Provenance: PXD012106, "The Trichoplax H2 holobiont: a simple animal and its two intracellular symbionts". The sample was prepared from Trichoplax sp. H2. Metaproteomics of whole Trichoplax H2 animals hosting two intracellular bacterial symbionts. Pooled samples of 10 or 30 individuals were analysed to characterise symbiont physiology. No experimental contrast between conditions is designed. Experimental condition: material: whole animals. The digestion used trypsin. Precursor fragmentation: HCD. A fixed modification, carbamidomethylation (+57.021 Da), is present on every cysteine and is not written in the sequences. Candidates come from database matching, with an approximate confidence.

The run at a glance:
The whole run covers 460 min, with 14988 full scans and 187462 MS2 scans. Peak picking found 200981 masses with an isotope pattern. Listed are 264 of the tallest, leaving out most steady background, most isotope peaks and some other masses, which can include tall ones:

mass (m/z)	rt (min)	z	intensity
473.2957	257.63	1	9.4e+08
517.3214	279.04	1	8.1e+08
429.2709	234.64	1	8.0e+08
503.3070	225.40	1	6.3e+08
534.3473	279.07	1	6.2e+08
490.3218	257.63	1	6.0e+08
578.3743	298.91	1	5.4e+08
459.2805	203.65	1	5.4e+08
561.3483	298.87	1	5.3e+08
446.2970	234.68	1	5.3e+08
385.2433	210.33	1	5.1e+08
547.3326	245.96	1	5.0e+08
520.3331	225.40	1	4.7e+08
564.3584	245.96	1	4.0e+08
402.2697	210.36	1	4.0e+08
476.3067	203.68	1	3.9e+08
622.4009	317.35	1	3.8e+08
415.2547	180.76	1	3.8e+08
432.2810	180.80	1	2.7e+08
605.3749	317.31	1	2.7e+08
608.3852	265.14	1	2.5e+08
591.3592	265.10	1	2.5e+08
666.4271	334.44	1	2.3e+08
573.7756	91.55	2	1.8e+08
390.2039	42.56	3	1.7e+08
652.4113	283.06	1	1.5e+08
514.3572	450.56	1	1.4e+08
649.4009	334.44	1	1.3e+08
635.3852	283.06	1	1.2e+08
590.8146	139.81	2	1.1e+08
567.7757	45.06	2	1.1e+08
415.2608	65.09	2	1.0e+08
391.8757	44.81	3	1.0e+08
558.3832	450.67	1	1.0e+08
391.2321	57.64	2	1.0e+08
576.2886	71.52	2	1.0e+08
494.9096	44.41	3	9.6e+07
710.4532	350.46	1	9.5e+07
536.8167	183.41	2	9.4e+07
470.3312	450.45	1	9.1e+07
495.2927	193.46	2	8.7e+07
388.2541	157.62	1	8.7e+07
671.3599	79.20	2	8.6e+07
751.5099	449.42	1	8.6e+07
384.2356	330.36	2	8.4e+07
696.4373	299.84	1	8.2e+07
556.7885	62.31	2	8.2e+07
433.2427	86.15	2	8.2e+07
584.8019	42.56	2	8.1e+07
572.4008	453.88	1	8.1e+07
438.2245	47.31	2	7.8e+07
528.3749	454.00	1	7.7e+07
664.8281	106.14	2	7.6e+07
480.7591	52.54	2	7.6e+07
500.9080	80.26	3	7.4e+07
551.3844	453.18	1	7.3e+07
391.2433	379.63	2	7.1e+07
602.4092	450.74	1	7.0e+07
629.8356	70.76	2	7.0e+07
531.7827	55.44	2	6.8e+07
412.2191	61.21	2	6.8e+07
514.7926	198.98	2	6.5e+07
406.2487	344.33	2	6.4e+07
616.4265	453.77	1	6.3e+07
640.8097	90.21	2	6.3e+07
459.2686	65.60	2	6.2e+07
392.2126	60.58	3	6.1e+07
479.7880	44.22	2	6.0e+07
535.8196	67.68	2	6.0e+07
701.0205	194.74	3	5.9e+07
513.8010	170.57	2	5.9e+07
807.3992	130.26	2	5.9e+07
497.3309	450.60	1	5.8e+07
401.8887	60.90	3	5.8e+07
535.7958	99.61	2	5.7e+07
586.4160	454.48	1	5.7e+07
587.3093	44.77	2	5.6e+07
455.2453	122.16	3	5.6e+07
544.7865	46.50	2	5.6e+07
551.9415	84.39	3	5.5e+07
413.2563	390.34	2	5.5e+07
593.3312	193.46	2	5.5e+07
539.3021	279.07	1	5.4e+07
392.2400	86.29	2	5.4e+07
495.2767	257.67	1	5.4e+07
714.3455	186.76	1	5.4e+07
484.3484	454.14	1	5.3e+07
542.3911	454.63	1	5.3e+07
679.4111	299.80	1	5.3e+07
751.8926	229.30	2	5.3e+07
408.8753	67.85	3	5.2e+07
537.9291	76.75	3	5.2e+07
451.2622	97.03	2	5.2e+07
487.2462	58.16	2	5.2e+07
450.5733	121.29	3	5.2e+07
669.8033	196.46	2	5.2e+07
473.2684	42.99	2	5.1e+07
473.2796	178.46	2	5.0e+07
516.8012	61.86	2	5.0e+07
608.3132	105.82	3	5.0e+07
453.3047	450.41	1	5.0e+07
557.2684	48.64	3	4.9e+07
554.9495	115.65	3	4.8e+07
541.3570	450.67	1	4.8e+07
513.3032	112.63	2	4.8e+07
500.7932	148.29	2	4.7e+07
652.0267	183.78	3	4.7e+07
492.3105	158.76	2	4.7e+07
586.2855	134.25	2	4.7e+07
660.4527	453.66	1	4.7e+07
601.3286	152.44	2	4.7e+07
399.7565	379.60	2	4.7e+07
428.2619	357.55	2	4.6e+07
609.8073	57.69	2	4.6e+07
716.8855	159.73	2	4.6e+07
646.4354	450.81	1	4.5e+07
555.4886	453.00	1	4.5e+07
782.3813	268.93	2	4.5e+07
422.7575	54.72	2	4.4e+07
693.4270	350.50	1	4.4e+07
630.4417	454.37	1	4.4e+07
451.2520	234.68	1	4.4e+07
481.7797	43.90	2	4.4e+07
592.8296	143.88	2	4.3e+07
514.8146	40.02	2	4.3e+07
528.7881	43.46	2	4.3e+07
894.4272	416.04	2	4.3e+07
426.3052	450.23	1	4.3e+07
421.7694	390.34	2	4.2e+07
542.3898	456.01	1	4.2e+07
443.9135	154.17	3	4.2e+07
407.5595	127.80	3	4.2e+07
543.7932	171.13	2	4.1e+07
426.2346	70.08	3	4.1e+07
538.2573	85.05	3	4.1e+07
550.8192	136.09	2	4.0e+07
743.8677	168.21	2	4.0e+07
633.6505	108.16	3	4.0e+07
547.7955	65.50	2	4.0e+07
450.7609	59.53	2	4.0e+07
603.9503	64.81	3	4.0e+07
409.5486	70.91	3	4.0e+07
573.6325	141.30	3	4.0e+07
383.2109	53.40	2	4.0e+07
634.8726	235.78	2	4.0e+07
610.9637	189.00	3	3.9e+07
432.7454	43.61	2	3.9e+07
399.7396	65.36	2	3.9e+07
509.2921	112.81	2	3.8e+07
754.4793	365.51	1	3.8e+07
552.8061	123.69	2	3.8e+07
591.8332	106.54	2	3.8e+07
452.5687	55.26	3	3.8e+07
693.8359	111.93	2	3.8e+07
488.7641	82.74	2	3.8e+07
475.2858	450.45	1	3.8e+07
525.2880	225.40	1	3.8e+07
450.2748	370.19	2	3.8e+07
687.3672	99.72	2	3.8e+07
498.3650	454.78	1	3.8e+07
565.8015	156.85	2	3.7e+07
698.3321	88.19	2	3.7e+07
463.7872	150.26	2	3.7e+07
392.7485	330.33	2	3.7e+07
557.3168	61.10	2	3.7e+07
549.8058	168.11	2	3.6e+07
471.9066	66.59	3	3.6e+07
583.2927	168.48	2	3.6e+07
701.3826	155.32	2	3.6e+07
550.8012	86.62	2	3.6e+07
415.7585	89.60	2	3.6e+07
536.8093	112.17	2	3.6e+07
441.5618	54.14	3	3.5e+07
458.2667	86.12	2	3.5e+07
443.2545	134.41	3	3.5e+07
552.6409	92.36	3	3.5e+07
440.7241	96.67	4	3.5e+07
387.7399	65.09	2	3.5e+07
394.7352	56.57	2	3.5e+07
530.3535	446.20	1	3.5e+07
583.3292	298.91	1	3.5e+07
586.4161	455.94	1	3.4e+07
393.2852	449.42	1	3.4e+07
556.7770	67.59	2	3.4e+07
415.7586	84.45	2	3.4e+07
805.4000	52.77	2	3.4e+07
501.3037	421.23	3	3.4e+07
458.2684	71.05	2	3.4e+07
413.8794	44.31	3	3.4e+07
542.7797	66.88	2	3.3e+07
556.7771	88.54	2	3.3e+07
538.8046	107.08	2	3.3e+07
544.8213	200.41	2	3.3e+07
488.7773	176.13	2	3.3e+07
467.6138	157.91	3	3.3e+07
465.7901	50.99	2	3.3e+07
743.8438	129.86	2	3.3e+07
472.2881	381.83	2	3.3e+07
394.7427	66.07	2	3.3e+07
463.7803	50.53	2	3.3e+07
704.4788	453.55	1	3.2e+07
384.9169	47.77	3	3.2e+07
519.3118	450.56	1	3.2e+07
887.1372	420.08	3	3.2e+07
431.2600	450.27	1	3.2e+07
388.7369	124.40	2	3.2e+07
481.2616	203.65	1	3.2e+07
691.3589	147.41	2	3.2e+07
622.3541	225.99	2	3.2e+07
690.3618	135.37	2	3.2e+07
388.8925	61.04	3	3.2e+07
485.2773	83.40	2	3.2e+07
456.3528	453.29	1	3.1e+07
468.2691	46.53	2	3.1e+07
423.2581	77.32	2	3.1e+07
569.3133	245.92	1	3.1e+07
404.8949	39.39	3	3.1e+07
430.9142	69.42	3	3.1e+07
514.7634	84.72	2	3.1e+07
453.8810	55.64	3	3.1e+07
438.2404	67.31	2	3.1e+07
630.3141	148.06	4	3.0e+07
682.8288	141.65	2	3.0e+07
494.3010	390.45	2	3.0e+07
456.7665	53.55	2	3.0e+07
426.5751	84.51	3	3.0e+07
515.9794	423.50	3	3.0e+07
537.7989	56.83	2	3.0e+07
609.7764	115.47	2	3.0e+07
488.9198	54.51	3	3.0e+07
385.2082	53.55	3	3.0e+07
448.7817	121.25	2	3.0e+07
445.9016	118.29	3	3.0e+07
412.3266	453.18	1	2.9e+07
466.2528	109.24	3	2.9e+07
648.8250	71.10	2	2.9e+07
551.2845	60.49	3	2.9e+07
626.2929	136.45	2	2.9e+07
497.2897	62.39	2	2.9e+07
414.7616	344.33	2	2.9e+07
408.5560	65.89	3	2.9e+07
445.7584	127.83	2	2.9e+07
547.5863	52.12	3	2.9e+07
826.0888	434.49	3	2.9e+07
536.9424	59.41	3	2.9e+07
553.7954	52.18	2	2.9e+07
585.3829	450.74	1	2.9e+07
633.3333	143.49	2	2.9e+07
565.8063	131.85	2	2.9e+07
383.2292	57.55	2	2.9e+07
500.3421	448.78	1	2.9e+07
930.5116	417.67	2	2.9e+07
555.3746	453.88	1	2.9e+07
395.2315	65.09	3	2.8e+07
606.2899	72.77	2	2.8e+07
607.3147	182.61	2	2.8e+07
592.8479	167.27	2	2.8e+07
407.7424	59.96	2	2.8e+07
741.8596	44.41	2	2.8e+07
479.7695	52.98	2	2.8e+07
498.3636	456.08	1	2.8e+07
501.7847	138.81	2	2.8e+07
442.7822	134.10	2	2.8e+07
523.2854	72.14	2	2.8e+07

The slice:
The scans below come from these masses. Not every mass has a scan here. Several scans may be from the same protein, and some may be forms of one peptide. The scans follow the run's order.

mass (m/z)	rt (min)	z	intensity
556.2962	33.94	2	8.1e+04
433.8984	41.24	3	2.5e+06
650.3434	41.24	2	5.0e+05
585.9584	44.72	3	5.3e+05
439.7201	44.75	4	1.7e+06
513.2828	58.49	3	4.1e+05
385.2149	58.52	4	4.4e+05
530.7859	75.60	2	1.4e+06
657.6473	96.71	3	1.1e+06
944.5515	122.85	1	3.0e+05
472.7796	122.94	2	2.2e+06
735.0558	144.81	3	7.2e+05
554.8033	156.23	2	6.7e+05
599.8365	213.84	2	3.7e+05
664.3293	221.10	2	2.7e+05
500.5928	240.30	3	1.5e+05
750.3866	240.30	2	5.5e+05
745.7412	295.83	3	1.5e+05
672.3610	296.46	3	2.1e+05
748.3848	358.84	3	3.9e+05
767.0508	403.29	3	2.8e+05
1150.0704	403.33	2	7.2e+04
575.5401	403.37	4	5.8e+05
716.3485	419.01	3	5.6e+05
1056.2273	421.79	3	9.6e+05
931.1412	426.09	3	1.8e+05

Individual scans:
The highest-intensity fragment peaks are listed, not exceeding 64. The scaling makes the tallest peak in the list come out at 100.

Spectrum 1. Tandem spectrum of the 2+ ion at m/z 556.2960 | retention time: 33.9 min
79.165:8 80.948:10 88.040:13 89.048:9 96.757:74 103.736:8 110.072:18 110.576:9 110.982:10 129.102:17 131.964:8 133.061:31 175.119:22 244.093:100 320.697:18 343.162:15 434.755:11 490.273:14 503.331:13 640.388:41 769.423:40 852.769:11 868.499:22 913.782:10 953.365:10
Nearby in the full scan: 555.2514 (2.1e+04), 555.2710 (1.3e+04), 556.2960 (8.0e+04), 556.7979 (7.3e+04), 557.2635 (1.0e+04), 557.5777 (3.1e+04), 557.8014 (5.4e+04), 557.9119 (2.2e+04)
Best match: DQVEHLSKR
Conf.: 99%
From: AB hydrolase-1 domain-containing protein (TRIADDRAFT_55364, B3RUP5, Trichoplax adhaerens)
Assignments: 88.040: a1; 110.072: immonium H; 175.119: y1; 244.093: b2; 320.697: y5^2+; 343.162: b3; 434.755: y7^2+; 490.273: y8-NH3^2+; 503.331: y4; 640.388: y5; 868.499: y7

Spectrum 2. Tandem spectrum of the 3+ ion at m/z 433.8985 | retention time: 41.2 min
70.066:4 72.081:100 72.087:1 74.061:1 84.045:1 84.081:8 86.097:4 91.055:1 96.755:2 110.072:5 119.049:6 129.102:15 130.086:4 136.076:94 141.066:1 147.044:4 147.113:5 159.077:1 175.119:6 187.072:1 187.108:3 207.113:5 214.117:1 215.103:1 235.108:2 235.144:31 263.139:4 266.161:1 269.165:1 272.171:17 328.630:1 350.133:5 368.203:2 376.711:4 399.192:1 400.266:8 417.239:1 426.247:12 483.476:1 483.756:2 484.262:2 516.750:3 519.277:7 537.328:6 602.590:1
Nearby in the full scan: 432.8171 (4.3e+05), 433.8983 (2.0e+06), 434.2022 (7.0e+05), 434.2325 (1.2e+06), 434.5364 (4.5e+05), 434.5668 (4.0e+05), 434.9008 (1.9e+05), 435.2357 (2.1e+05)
Best match: VYADVNTHKPR
Conf.: 99%
From: non-specific serine/threonine protein kinase (TRIADDRAFT_50201, B3RVG4, Trichoplax adhaerens)
Assignments: 70.066: immonium P; 72.081: immonium V; 74.061: immonium T; 84.081: immonium K-NH3; 110.072: immonium H; 136.076: immonium Y; 159.077: int(AD-CO); 175.119: y1; 187.072: int(AD); 187.108: int(DV-CO); 207.113: int(YA-CO); 214.117: int(VN); 215.103: int(DV); 235.108: int(YA); 235.144: a2; 263.139: b2; 266.161: int(HK); 269.165: y4^2+; 272.171: y2; 350.133: int(YAD); 368.203: y6-NH3^2+; 376.711: y6^2+; 400.266: y3; 417.239: y7-H2O^2+; 426.247: y7^2+; 483.756: y8^2+; 484.262: y8^2+ M+1; 519.277: y9^2+; 537.328: y4

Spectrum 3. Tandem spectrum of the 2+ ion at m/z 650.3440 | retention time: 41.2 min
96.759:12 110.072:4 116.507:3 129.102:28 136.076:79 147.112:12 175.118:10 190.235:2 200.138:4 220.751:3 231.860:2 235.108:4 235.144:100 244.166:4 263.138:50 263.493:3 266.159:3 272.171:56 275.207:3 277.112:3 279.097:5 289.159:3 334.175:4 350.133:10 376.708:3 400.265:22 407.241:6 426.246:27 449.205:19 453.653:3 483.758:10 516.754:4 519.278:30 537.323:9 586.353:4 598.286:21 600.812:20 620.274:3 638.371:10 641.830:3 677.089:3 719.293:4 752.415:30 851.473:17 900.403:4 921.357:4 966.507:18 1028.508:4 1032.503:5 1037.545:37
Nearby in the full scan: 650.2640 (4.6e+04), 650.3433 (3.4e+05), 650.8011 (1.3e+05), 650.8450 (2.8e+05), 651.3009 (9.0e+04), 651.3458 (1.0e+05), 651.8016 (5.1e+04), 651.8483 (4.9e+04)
Same neutral mass as scan 2, at another charge and at about the same time. Shared peaks include scan 2's y1, y2, y3, y4, y6^2+, y7^2+, y8^2+ and y9^2+.
Best match: VYADVNTHKPR
Conf.: 99%
From: non-specific serine/threonine protein kinase (TRIADDRAFT_50201, B3RVG4, Trichoplax adhaerens)
Assignments: 110.072: immonium H; 136.076: immonium Y; 175.118: y1; 235.108: int(YA); 235.144: a2; 263.138: b2; 266.159: int(HK); 272.171: y2; 334.175: b3; 350.133: int(YAD); 376.708: y6^2+; 400.265: y3; 426.246: y7^2+; 449.205: b4; 483.758: y8^2+; 519.278: y9^2+; 537.323: y4; 600.812: y10^2+; 638.371: y5; 641.830: p-NH3^2+; 752.415: y6; 851.473: y7; 966.507: y8; 1028.508: b9; 1037.545: y9

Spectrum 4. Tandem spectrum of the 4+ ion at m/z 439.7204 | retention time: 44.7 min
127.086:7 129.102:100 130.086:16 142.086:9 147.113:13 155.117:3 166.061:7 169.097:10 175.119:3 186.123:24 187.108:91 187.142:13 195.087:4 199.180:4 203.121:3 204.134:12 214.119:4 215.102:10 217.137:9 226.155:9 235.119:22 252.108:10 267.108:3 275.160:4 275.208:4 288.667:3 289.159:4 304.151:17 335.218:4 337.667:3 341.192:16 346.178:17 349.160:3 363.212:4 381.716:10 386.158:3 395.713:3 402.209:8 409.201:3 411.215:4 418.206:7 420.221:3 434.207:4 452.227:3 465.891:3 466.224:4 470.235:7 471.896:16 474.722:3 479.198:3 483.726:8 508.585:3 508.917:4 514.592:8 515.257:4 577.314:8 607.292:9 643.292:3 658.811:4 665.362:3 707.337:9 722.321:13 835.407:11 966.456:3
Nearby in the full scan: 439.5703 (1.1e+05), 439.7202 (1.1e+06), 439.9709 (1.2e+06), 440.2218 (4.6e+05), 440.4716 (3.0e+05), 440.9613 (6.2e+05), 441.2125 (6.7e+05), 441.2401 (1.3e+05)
Best match: DVKPHNVMIDHEHGK
Conf.: 99%
From: non-specific serine/threonine protein kinase (TRIADDRAFT_50201, B3RVG4, Trichoplax adhaerens)
Assignments: 129.102: y1-H2O; 130.086: y1-NH3; 147.113: y1; 186.123: y2-H2O; 187.108: a2; 195.087: int(HG); 204.134: y2; 214.119: int(NV); 215.102: b2; 226.155: int(KP); 235.119: int(PH); 252.108: int(HN); 267.108: int(HE); 289.159: b5^2+; 304.151: y5^2+; 337.667: b6-NH3^2+; 341.192: y3; 346.178: b6^2+; 349.160: int(PHN); 363.212: int(KPH); 395.713: b7^2+; 409.201: y7-H2O^2+; 418.206: y7^2+; 452.227: y4-H2O; 470.235: y4; 471.896: y12^3+; 474.722: y8-H2O^2+; 483.726: y8^2+; 514.592: y13^3+; 577.314: b5; 607.292: y5; 658.811: y11^2+; 707.337: y12^2+; 722.321: y6; 835.407: y7

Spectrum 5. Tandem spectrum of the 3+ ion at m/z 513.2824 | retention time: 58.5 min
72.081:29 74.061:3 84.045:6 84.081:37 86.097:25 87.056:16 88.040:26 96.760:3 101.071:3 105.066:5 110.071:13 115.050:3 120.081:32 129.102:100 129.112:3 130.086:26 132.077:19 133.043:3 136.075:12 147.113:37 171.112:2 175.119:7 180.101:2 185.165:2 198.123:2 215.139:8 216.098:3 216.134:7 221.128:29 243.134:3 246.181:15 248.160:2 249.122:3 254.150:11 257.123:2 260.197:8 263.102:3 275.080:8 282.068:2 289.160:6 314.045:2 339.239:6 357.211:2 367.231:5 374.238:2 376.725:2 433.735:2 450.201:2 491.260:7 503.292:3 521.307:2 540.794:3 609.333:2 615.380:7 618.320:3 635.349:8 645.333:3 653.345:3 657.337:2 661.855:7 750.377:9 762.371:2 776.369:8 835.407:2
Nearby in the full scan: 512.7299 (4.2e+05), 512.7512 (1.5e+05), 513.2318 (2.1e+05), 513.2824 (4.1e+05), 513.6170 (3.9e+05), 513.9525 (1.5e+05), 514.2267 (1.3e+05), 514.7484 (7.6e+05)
Best match: SKELVDNHGQALVK
Conf.: 99%
From: Importin N-terminal domain-containing protein (TRIADDRAFT_54772, B3RSY5, Trichoplax adhaerens)
Assignments: 72.081: immonium V; 74.061: y1^2+; 84.045: immonium E-H2O; 84.081: immonium K-NH3; 86.097: immonium L/I; 87.056: immonium N; 88.040: immonium D; 101.071: immonium Q; 110.071: immonium H; 129.102: y1-H2O; 130.086: y1-NH3; 147.113: y1; 198.123: b2-H2O; 216.134: b2; 246.181: y2; 257.123: int(GQA); 376.725: y7^2+; 491.260: y9^2+; 540.794: y10^2+; 615.380: y6; 653.345: y12-NH3^2+; 661.855: y12^2+
Probable co-eluting peptide: NCDNFQVK, charge 2, m/z 512.73; its peaks: 275.080: b2; 374.238: y3; 521.307: y4; 635.349: y5; 750.377: y6

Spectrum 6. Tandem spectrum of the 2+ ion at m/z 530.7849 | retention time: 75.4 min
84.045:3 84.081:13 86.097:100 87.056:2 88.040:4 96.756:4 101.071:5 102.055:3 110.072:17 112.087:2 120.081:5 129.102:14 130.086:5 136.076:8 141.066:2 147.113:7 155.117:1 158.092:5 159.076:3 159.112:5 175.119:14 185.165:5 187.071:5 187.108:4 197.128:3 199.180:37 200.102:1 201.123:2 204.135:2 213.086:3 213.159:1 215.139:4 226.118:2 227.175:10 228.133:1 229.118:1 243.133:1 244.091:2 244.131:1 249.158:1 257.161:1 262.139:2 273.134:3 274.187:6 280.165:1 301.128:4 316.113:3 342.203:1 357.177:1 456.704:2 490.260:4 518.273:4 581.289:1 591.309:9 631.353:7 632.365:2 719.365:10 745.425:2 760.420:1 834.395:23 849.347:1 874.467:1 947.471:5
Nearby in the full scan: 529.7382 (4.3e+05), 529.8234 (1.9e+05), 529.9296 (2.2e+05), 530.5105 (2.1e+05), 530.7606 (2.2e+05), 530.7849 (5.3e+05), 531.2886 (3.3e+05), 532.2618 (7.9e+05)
Best match: LLDQTVESR
Conf.: 99%
From: non-specific serine/threonine protein kinase (TRIADDRAFT_21151, B3RPN0, Trichoplax adhaerens)
Assignments: 84.045: immonium E-H2O; 86.097: immonium L/I; 88.040: immonium D; 101.071: immonium Q; 102.055: immonium E; 112.087: immonium R-NH3; 158.092: y1-NH3; 175.119: y1; 199.180: a2; 201.123: int(TV); 227.175: b2; 229.118: int(LD); 244.091: int(DQ); 342.203: b3; 357.177: int(LDQ); 490.260: y4; 591.309: y5; 719.365: y6; 834.395: y7; 947.471: y8

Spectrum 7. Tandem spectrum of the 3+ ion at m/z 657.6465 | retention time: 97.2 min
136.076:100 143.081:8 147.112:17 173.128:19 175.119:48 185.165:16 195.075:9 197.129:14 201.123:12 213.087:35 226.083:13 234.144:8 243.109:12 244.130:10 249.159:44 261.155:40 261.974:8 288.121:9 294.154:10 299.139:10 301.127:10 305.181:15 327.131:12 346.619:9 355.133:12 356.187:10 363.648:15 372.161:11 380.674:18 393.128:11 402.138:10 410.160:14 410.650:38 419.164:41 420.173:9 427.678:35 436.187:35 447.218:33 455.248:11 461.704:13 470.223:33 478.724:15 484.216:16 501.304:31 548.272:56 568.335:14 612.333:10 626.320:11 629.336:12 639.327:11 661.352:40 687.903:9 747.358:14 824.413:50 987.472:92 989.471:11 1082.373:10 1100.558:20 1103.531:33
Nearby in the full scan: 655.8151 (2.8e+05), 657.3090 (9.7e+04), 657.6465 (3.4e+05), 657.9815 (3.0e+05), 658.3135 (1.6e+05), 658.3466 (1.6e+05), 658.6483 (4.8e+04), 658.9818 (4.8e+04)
Best match: unknown

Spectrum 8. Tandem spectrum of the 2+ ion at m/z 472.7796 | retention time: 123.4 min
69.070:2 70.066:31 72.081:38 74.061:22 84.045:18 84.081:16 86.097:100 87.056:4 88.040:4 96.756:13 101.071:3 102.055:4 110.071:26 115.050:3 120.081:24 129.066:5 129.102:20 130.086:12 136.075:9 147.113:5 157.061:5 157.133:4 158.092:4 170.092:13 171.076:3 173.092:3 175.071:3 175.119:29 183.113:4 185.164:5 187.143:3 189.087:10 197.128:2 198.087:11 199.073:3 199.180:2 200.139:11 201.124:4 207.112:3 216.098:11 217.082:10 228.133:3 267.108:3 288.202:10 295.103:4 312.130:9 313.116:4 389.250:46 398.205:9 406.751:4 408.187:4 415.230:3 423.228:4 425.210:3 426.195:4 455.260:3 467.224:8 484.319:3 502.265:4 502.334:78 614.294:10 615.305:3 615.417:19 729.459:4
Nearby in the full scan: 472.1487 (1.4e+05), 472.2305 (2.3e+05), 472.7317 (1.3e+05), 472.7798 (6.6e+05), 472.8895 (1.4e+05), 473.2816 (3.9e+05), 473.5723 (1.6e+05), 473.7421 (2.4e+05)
Best match: GGTNIITLR
Conf.: 99%
From: non-specific serine/threonine protein kinase (TRIADDRAFT_50201, B3RVG4, Trichoplax adhaerens)
Assignments: 74.061: immonium T; 86.097: immonium L/I; 87.056: a2; 115.050: b2; 158.092: y1-NH3; 175.119: y1; 198.087: b3-H2O; 200.139: int(NI-CO); 216.098: b3; 228.133: int(NI); 288.202: y2; 312.130: b4-H2O; 313.116: b4-NH3; 389.250: y3; 406.751: y7-H2O^2+; 425.210: b5-H2O; 426.195: b5-NH3; 484.319: y4-H2O; 502.334: y4; 615.417: y5; 729.459: y6

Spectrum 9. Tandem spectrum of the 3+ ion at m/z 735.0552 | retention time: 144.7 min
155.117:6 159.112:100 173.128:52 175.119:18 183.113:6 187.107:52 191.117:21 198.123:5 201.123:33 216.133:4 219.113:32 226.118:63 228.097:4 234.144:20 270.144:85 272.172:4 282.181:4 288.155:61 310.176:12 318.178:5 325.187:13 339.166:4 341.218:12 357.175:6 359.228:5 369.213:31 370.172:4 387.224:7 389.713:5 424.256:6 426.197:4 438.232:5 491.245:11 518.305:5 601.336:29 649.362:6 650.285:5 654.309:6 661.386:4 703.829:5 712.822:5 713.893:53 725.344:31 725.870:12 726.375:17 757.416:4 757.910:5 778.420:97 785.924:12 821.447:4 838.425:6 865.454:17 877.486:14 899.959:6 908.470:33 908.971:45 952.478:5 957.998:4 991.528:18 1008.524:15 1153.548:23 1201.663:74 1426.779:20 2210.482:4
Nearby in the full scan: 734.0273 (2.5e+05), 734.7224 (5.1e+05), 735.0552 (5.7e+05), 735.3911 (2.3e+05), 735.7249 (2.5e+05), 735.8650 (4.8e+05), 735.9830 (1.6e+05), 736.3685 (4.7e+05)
Best match: no peptide assigned
Seems to contain ions of: FAVSNNIAYGAESK, charge 2, m/z 735.86; its peaks: 219.113: b2; 234.144: y2; 491.245: y5; 654.309: y6; 725.344: y7; 838.425: y8; 952.478: y9; 1153.548: y11

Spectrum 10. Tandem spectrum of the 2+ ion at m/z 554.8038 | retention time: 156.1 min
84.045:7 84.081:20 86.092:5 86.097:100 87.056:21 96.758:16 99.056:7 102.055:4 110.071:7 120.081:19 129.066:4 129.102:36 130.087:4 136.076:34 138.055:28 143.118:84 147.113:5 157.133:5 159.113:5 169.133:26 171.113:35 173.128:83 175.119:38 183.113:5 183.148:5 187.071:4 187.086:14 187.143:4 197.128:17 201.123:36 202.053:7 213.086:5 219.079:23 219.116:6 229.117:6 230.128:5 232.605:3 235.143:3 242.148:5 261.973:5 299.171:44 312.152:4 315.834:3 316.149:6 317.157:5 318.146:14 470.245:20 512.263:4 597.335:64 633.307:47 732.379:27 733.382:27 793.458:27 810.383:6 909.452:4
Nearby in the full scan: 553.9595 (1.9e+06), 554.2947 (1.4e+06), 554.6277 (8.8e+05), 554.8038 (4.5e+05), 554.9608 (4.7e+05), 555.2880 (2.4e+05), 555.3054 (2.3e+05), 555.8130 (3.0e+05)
Best match: SLDPVPPIDR
Conf.: 90%
From: Importin N-terminal domain-containing protein (TRIADDRAFT_54772, B3RSY5, Trichoplax adhaerens)
Assignments: 86.097: immonium L/I; 173.128: a2; 175.119: y1; 183.113: b2-H2O; 201.123: b2; 299.171: y5^2+; 316.149: b3; 597.335: y5; 793.458: y7
Probable co-eluting peptide: AVAM(+15.99)VLNNVVYGTHR, charge 3, m/z 553.96; its peaks: 171.113: b2; 242.148: b3; 470.245: y4; 633.307: y5; 732.379: y6

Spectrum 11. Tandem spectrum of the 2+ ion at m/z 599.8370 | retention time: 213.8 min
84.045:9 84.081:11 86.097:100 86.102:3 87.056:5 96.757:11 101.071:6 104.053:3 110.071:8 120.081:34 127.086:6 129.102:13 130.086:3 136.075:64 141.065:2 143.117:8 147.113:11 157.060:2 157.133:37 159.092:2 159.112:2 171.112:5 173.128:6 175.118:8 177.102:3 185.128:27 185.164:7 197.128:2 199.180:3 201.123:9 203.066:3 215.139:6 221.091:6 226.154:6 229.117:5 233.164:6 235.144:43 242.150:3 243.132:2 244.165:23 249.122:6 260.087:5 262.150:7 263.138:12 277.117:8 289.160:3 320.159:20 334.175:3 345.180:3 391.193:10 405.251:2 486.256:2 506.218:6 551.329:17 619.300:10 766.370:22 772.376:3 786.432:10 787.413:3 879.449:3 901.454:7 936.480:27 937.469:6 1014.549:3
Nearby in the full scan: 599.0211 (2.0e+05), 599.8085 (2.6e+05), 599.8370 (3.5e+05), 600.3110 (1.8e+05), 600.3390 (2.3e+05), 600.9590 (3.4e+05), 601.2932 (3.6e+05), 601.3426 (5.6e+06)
Best match: ALIDSVADGIPK
Conf.: 90%
From: Importin N-terminal domain-containing protein (TRIADDRAFT_54772, B3RSY5, Trichoplax adhaerens)
Assignments: 84.081: immonium K-NH3; 86.097: immonium L/I; 129.102: y1-H2O; 130.086: y1-NH3; 147.113: y1; 157.133: a2; 185.128: b2; 226.154: y2-H2O; 244.165: y2; 786.432: y8; 901.454: y9; 1014.549: y10
Probable co-eluting peptide: VYGLFLDESR, charge 2, m/z 599.81; its peaks: 175.118: y1; 262.150: y2; 263.138: b2; 320.159: b3; 391.193: y3; 506.218: y4; 619.300: y5; 766.370: y6; 879.449: y7; 936.480: y8; 937.469: b8

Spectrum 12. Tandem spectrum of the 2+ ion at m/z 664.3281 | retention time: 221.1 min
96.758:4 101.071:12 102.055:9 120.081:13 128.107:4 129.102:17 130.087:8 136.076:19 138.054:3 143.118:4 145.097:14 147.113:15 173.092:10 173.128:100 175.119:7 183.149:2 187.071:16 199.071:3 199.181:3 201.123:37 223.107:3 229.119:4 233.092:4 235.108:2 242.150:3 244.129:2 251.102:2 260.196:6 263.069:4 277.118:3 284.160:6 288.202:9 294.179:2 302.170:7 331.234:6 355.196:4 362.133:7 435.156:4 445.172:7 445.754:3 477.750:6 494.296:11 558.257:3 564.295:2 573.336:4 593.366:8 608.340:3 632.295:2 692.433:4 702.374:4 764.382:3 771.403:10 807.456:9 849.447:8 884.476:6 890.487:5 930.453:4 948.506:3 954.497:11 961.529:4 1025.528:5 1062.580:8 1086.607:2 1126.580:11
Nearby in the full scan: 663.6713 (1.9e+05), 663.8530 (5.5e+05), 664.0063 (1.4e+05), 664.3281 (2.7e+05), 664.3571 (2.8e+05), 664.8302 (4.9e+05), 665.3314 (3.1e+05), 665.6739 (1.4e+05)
Best match: YSEVFEGIDIR
Conf.: 99%
From: non-specific serine/threonine protein kinase (TRIADDRAFT_50201, B3RVG4, Trichoplax adhaerens)
Assignments: 102.055: immonium E; 120.081: immonium F; 136.076: immonium Y; 175.119: y1; 223.107: a2; 233.092: b2-H2O; 251.102: b2; 288.202: y2; 362.133: b3-H2O; 573.336: y5; 702.374: y6; 849.447: y7; 948.506: y8
Probable co-eluting peptide: TVTAM(+15.99)DVVYALK, charge 2, m/z 663.85; its peaks: 147.113: y1; 201.123: b2; 260.196: y2; 302.170: b3; 331.234: y3; 494.296: y4; 593.366: y5; 692.433: y6; 807.456: y7; 954.497: y8; 1025.528: y9; 1126.580: y10

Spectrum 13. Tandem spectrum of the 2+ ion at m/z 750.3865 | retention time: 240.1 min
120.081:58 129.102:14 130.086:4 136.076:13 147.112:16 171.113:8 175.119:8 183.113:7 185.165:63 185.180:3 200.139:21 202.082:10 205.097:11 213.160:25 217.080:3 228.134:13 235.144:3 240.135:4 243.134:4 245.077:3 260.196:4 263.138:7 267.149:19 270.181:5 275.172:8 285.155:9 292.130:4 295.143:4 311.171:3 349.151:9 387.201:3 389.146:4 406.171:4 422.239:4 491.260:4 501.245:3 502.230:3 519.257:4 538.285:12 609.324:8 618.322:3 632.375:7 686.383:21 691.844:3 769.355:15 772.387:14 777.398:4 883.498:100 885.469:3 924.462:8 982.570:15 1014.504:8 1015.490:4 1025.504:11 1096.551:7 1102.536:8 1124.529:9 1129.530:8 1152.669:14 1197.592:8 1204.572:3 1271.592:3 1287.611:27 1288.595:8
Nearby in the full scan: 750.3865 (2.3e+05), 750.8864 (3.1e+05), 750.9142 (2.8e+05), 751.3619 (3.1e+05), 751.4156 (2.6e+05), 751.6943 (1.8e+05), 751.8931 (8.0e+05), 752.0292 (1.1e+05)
Best match: VLGTDELYAYVEK
Conf.: 99%
From: non-specific serine/threonine protein kinase (TRIADDRAFT_50201, B3RVG4, Trichoplax adhaerens)
Assignments: 129.102: y1-H2O; 130.086: y1-NH3; 136.076: immonium Y; 147.112: y1; 185.165: a2; 213.160: b2; 270.181: b3; 538.285: y4; 609.324: y5; 691.844: y12-H2O^2+; 772.387: y6; 885.469: y7; 1014.504: y8; 1129.530: y9; 1287.611: y11
Probable co-eluting peptide: NSFGLVPAAQLEVR, charge 2, m/z 750.91; its peaks: 175.119: y1; 202.082: b2; 349.151: b3; 406.171: b4; 519.257: b5; 618.322: b6; 883.498: y8; 982.570: y9; 1152.669: y11

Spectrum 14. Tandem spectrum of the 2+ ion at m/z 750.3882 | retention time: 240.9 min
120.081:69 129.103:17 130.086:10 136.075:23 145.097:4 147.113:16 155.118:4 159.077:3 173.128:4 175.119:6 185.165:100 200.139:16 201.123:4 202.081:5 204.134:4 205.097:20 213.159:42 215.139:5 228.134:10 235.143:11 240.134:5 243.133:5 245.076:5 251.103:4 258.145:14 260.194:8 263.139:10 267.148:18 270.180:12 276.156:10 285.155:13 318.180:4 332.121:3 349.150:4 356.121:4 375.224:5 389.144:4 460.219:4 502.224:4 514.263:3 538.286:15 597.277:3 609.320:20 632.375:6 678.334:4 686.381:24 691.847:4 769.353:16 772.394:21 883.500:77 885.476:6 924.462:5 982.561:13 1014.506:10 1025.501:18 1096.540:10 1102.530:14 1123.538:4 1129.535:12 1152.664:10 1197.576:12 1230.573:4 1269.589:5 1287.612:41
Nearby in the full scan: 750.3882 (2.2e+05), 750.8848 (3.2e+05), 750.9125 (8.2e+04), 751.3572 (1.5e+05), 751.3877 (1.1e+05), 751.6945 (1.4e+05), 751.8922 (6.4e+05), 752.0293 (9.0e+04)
Same precursor as scan 13. Recurring here: scan 13's y1, y4, y5, y6, y7, y8, y9 and y11.
Best match: VLGTDELYAYVEK
Conf.: 99%
From: non-specific serine/threonine protein kinase (TRIADDRAFT_50201, B3RVG4, Trichoplax adhaerens)
Assignments: 129.103: y1-H2O; 130.086: y1-NH3; 136.075: immonium Y; 147.113: y1; 159.077: int(GT); 185.165: a2; 213.159: b2; 215.139: int(EL-CO); 235.143: int(YV-CO); 243.133: int(EL); 245.076: int(DE); 258.145: y2-H2O; 263.139: int(YV); 270.180: b3; 276.156: y2; 375.224: y3; 538.286: y4; 597.277: b6-H2O; 609.320: y5; 691.847: y12-H2O^2+; 772.394: y6; 885.476: y7; 1014.506: y8; 1129.535: y9; 1230.573: y10; 1269.589: y11-H2O; 1287.612: y11

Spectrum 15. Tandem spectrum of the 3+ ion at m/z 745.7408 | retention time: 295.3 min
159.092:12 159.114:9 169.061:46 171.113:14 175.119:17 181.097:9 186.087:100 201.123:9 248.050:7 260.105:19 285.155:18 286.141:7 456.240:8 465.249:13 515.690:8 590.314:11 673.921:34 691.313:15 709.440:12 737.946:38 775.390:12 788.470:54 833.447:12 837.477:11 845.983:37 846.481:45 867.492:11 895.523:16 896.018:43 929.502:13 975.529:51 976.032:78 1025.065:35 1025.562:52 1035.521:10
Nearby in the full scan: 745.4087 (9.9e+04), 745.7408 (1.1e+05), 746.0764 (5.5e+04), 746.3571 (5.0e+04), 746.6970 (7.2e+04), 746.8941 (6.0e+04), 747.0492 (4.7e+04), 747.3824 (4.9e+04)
Best match: unassigned

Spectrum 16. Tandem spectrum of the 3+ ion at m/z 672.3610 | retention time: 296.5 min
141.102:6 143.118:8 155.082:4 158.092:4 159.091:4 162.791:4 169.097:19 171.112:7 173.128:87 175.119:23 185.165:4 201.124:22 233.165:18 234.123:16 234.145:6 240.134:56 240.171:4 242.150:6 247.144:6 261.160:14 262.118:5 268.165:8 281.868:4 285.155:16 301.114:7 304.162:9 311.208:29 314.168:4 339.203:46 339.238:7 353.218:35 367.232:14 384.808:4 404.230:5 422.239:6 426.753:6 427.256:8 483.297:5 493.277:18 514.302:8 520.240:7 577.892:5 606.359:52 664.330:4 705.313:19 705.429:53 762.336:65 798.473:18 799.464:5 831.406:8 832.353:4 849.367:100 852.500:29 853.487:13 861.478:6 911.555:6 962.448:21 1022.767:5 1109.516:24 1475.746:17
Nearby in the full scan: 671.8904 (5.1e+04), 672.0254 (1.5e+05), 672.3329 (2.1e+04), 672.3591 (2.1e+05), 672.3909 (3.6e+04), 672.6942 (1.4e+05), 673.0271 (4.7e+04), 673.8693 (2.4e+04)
Best match: unidentified

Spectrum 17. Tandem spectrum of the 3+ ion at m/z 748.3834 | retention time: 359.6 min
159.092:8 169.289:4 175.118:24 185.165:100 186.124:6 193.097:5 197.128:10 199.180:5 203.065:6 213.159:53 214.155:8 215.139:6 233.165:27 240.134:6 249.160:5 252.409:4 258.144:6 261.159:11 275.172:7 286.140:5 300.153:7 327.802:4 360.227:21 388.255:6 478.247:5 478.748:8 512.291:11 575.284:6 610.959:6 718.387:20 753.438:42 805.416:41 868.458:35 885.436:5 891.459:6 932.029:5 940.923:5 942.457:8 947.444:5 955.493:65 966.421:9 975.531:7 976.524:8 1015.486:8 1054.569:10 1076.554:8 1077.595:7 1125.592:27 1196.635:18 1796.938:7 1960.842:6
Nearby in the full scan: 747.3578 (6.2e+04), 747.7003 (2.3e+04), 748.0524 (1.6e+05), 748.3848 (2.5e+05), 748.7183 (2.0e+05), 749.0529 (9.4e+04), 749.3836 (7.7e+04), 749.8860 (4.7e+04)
Best match: not identified

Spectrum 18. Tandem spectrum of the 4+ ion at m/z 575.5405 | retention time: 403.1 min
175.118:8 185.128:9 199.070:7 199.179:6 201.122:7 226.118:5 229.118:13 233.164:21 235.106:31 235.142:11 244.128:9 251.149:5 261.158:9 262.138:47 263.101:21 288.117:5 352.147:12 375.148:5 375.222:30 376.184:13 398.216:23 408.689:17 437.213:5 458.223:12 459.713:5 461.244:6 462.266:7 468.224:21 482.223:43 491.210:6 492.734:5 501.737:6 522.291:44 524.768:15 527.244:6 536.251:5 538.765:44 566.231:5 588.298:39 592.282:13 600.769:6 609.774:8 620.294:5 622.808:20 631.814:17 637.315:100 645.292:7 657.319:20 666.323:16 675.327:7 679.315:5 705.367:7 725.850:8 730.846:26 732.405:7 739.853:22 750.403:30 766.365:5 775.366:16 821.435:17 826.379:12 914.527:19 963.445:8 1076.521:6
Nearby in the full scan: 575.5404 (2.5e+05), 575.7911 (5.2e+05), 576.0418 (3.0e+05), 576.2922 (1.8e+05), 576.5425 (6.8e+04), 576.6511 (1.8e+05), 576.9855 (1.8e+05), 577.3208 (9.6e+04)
Best match: FIHGENQHLVSSEAIDFLDK
Conf.: 99%
From: non-specific serine/threonine protein kinase (TRIADDRAFT_50201, B3RVG4, Trichoplax adhaerens)
Assignments: 185.128: int(AI); 201.122: int(ID-CO); 229.118: int(ID); 233.164: a2; 235.106: int(DF-CO); 244.128: y2-H2O; 251.149: int(IH); 261.158: b2; 262.138: y2; 263.101: int(DF); 288.117: int(SEA); 375.148: int(SSEA); 375.222: y3; 376.184: int(IDF); 398.216: b3; 437.213: int(IHGE); 482.223: b8^2+; 491.210: int(DFLD); 522.291: y4; 538.765: b9^2+; 588.298: b10^2+; 620.294: y5-NH3; 622.808: b11-H2O^2+; 631.814: b11^2+; 637.315: y5; 666.323: b12-H2O^2+; 675.327: b12^2+; 730.846: b13-H2O^2+; 739.853: b13^2+; 750.403: y6; 766.365: b14-H2O^2+; 775.366: b14^2+; 821.435: y7; 826.379: b7; 963.445: b8; 1076.521: b9

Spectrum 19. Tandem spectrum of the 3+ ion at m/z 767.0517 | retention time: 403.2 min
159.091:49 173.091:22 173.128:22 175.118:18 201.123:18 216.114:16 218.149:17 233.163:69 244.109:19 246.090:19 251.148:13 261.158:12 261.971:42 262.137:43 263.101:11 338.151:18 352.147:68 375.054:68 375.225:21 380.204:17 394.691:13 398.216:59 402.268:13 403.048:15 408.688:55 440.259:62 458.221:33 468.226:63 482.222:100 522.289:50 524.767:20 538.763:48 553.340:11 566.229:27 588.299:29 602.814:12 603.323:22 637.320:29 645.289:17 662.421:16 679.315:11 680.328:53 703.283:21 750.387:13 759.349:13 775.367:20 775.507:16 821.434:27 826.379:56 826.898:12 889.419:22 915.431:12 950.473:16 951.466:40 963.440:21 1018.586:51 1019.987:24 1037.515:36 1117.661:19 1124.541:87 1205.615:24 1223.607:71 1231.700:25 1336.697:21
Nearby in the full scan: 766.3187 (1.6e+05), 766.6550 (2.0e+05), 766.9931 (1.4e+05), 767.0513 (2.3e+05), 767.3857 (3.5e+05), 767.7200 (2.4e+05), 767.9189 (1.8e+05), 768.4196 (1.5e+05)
Same neutral mass as scan 18, in a different charge state and at about the same time. Recurring here: scan 18's b9^2+, b10^2+, b14^2+, y2, y3, y4, y5 and y7.
Best match: FIHGENQHLVSSEAIDFLDK
Conf.: 99%
From: non-specific serine/threonine protein kinase (TRIADDRAFT_50201, B3RVG4, Trichoplax adhaerens)
Assignments: 233.163: a2; 251.148: int(IH); 261.158: b2; 262.137: y2; 263.101: int(DF); 375.225: y3; 380.204: b3-H2O; 398.216: b3; 482.222: b8^2+; 522.289: y4; 538.763: b9^2+; 588.299: b10^2+; 637.320: y5; 680.328: y18^3+; 775.367: b14^2+; 821.434: y7; 826.379: b7; 889.419: b16^2+; 950.473: y8; 951.466: y17^2+; 963.440: b8; 1019.987: y18^2+; 1037.515: y9; 1124.541: y10; 1223.607: y11; 1336.697: y12

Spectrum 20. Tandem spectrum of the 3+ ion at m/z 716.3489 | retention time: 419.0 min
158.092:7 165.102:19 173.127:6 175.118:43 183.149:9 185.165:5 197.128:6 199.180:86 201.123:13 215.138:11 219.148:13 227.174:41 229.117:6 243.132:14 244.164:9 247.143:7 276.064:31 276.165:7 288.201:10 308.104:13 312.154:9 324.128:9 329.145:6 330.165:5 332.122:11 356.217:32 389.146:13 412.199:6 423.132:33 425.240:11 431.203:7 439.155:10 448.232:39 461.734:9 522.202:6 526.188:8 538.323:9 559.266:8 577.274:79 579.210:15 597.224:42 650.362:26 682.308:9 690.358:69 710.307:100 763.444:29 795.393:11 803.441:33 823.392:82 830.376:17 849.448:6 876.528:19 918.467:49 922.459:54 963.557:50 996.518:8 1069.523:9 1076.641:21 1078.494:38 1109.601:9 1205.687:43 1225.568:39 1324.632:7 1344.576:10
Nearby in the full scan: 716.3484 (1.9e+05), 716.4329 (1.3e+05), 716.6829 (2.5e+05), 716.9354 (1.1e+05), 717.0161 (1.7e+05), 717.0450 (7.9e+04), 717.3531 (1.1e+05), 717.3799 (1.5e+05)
Best match: DAHDSALIVFCDLIECIR
Conf.: 99%
From: Importin N-terminal domain-containing protein (TRIADDRAFT_54772, B3RSY5, Trichoplax adhaerens)
Assignments: 158.092: y1-NH3; 175.118: y1; 199.180: int(LI-CO); 201.123: int(DL-CO); 215.138: int(IE-CO); 219.148: int(VF-CO); 227.174: int(LI); 229.117: int(DL); 243.132: int(IE); 247.143: int(VF); 276.064: int(CD); 288.201: y2; 308.104: int(FC); 324.128: b3; 356.217: int(LIE); 389.146: int(CDL); 412.199: b8^2+; 423.132: int(FCD); 431.203: y3-NH3; 439.155: b4; 448.232: y3; 461.734: b9^2+; 522.202: int(VFCD); 526.188: b5; 559.266: y4-H2O; 577.274: y4; 579.210: b6-H2O; 597.224: b6; 682.308: a7; 690.358: y5; 710.307: b7; 795.393: a8; 803.441: y6; 823.392: b8; 918.467: y7; 922.459: b9; 1069.523: b10; 1078.494: y8; 1225.568: y9; 1324.632: y10; 1344.576: b12
Probable co-eluting peptide: KNPNFDNPIIFFDVMLPK, charge 3, m/z 717.05; its peaks: 244.164: y2; 830.376: b7; 849.448: y7; 996.518: y8; 1109.601: y9

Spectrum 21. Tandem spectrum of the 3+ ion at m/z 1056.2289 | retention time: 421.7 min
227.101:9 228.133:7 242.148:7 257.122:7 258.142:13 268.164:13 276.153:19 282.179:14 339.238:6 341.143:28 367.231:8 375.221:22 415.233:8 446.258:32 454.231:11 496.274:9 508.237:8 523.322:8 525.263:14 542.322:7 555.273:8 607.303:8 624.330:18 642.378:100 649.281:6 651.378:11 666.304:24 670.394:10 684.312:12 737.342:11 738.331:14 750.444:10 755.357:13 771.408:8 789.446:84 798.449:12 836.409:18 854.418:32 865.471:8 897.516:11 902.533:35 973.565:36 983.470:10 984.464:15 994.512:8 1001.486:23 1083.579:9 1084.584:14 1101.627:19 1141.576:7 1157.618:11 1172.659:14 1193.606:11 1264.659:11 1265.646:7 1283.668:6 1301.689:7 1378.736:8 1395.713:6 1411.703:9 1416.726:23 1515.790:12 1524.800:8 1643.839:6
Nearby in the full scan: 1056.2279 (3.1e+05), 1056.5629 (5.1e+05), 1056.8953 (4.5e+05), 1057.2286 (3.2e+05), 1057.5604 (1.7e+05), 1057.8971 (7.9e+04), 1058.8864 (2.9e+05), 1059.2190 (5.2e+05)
Best match: ETPENLAVFPALLQQVDEAQAIFPVAVEK
Conf.: 99%
From: AB hydrolase-1 domain-containing protein (TRIADDRAFT_55364, B3RUP5, Trichoplax adhaerens)
Assignments: 227.101: int(PE); 228.133: int(NL); 242.148: int(LQ); 257.122: int(QQ); 258.142: y2-H2O; 268.164: int(PVA); 276.153: y2; 282.179: int(PAL); 341.143: int(PEN); 367.231: int(PVAV); 375.221: y3; 415.233: int(AVFP); 446.258: y4; 496.274: int(PVAVE); 523.322: int(PALLQ); 525.263: int(PENLA); 624.330: int(PENLAV); 642.378: y6; 651.378: int(PALLQQ); 666.304: b6-H2O; 684.312: b6; 737.342: b7-H2O; 738.331: b7-NH3; 755.357: b7; 789.446: y7; 836.409: b8-H2O; 854.418: b8; 902.533: y8; 973.565: y9; 983.470: b9-H2O; 984.464: b9-NH3; 1001.486: b9; 1083.579: y20^2+; 1101.627: y10; 1172.659: y11; 1264.659: b12-H2O; 1301.689: y12; 1416.726: y13; 1515.790: y14; 1643.839: y15

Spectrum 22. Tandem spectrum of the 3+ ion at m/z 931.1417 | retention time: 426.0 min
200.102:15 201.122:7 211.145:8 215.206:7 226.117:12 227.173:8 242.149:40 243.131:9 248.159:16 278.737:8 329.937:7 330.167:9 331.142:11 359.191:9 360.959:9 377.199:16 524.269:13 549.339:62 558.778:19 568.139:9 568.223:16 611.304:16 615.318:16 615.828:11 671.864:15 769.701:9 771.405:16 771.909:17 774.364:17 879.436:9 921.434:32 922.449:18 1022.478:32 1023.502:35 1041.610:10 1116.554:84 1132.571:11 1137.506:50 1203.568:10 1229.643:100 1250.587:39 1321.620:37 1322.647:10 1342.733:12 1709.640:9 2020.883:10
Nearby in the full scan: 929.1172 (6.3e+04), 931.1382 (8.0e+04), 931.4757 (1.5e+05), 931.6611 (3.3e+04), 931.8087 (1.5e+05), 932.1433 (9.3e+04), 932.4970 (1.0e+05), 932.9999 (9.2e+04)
Best match: LPLPQPPDEELLQALDTFYSFETK
Conf.: 99%
From: G-patch domain-containing protein (TRIADDRAFT_64054, B3S1F5, Trichoplax adhaerens)
Assignments: 200.102: int(QA); 211.145: b2; 226.117: int(PQ); 227.173: int(LL); 242.149: int(LQ); 243.131: int(EL); 248.159: y2; 330.167: int(LDT); 359.191: y3-H2O; 377.199: y3; 524.269: y4; 549.339: b5; 568.223: int(PPDEE); 611.304: y5; 774.364: y6; 921.434: y7; 1022.478: y8; 1116.554: b10; 1137.506: y9; 1229.643: b11; 1250.587: y10; 1321.620: y11; 1342.733: b12

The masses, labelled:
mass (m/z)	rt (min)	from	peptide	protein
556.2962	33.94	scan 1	DQVEHLSKR	AB hydrolase-1 domain-containing protein (B3RUP5)
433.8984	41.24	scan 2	VYADVNTHKPR	non-specific serine/threonine protein kinase (B3RVG4)
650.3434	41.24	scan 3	VYADVNTHKPR	non-specific serine/threonine protein kinase (B3RVG4)
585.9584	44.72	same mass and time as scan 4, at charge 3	DVKPHNVMIDHEHGK	non-specific serine/threonine protein kinase (B3RVG4)
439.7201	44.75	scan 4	DVKPHNVMIDHEHGK	non-specific serine/threonine protein kinase (B3RVG4)
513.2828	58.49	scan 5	SKELVDNHGQALVK	Importin N-terminal domain-containing protein (B3RSY5)
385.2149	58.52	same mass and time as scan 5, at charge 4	SKELVDNHGQALVK	Importin N-terminal domain-containing protein (B3RSY5)
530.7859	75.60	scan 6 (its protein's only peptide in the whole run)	LLDQTVESR	non-specific serine/threonine protein kinase (B3RPN0) (rests on one peptide)
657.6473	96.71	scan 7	no label	-
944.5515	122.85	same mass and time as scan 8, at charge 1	GGTNIITLR	non-specific serine/threonine protein kinase (B3RVG4)
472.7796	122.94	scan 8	GGTNIITLR	non-specific serine/threonine protein kinase (B3RVG4)
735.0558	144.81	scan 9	no label	-
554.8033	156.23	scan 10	SLDPVPPIDR	Importin N-terminal domain-containing protein (B3RSY5)
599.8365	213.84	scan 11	ALIDSVADGIPK	Importin N-terminal domain-containing protein (B3RSY5)
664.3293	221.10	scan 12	YSEVFEGIDIR	non-specific serine/threonine protein kinase (B3RVG4)
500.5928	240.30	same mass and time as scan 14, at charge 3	VLGTDELYAYVEK	non-specific serine/threonine protein kinase (B3RVG4)
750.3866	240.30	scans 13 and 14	VLGTDELYAYVEK	non-specific serine/threonine protein kinase (B3RVG4)
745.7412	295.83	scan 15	no label	-
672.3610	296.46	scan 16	no label	-
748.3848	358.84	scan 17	no label	-
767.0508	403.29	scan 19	FIHGENQHLVSSEAIDFLDK	non-specific serine/threonine protein kinase (B3RVG4)
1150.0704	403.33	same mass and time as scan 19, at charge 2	FIHGENQHLVSSEAIDFLDK	non-specific serine/threonine protein kinase (B3RVG4)
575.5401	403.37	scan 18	FIHGENQHLVSSEAIDFLDK	non-specific serine/threonine protein kinase (B3RVG4)
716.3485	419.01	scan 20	DAHDSALIVFCDLIECIR	Importin N-terminal domain-containing protein (B3RSY5)
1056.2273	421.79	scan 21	ETPENLAVFPALLQQVDEAQAIFPVAVEK	AB hydrolase-1 domain-containing protein (B3RUP5)
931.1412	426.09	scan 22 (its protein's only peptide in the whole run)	LPLPQPPDEELLQALDTFYSFETK	G-patch domain-containing protein (B3S1F5) (rests on one peptide)

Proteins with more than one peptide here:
- Scans 1 and 21: 2 peptides of AB hydrolase-1 domain-containing protein (TRIADDRAFT_55364, B3RUP5, Trichoplax adhaerens). These scans cover residues 38-46 and 125-153 of its 270 residues.
- Scans 2, 3, 4, 8, 12, 13, 14, 18 and 19: 6 peptides of non-specific serine/threonine protein kinase (TRIADDRAFT_50201, B3RVG4, Trichoplax adhaerens). These scans cover residues 8-18, 47-57, 87-95, 153-167, 229-241 and 265-284 of its 317 residues.
- Scans 5, 10, 11 and 20: 4 peptides of Importin N-terminal domain-containing protein (TRIADDRAFT_54772, B3RSY5, Trichoplax adhaerens). These scans cover residues 611-620, 796-813 and 828-853 of its 917 residues.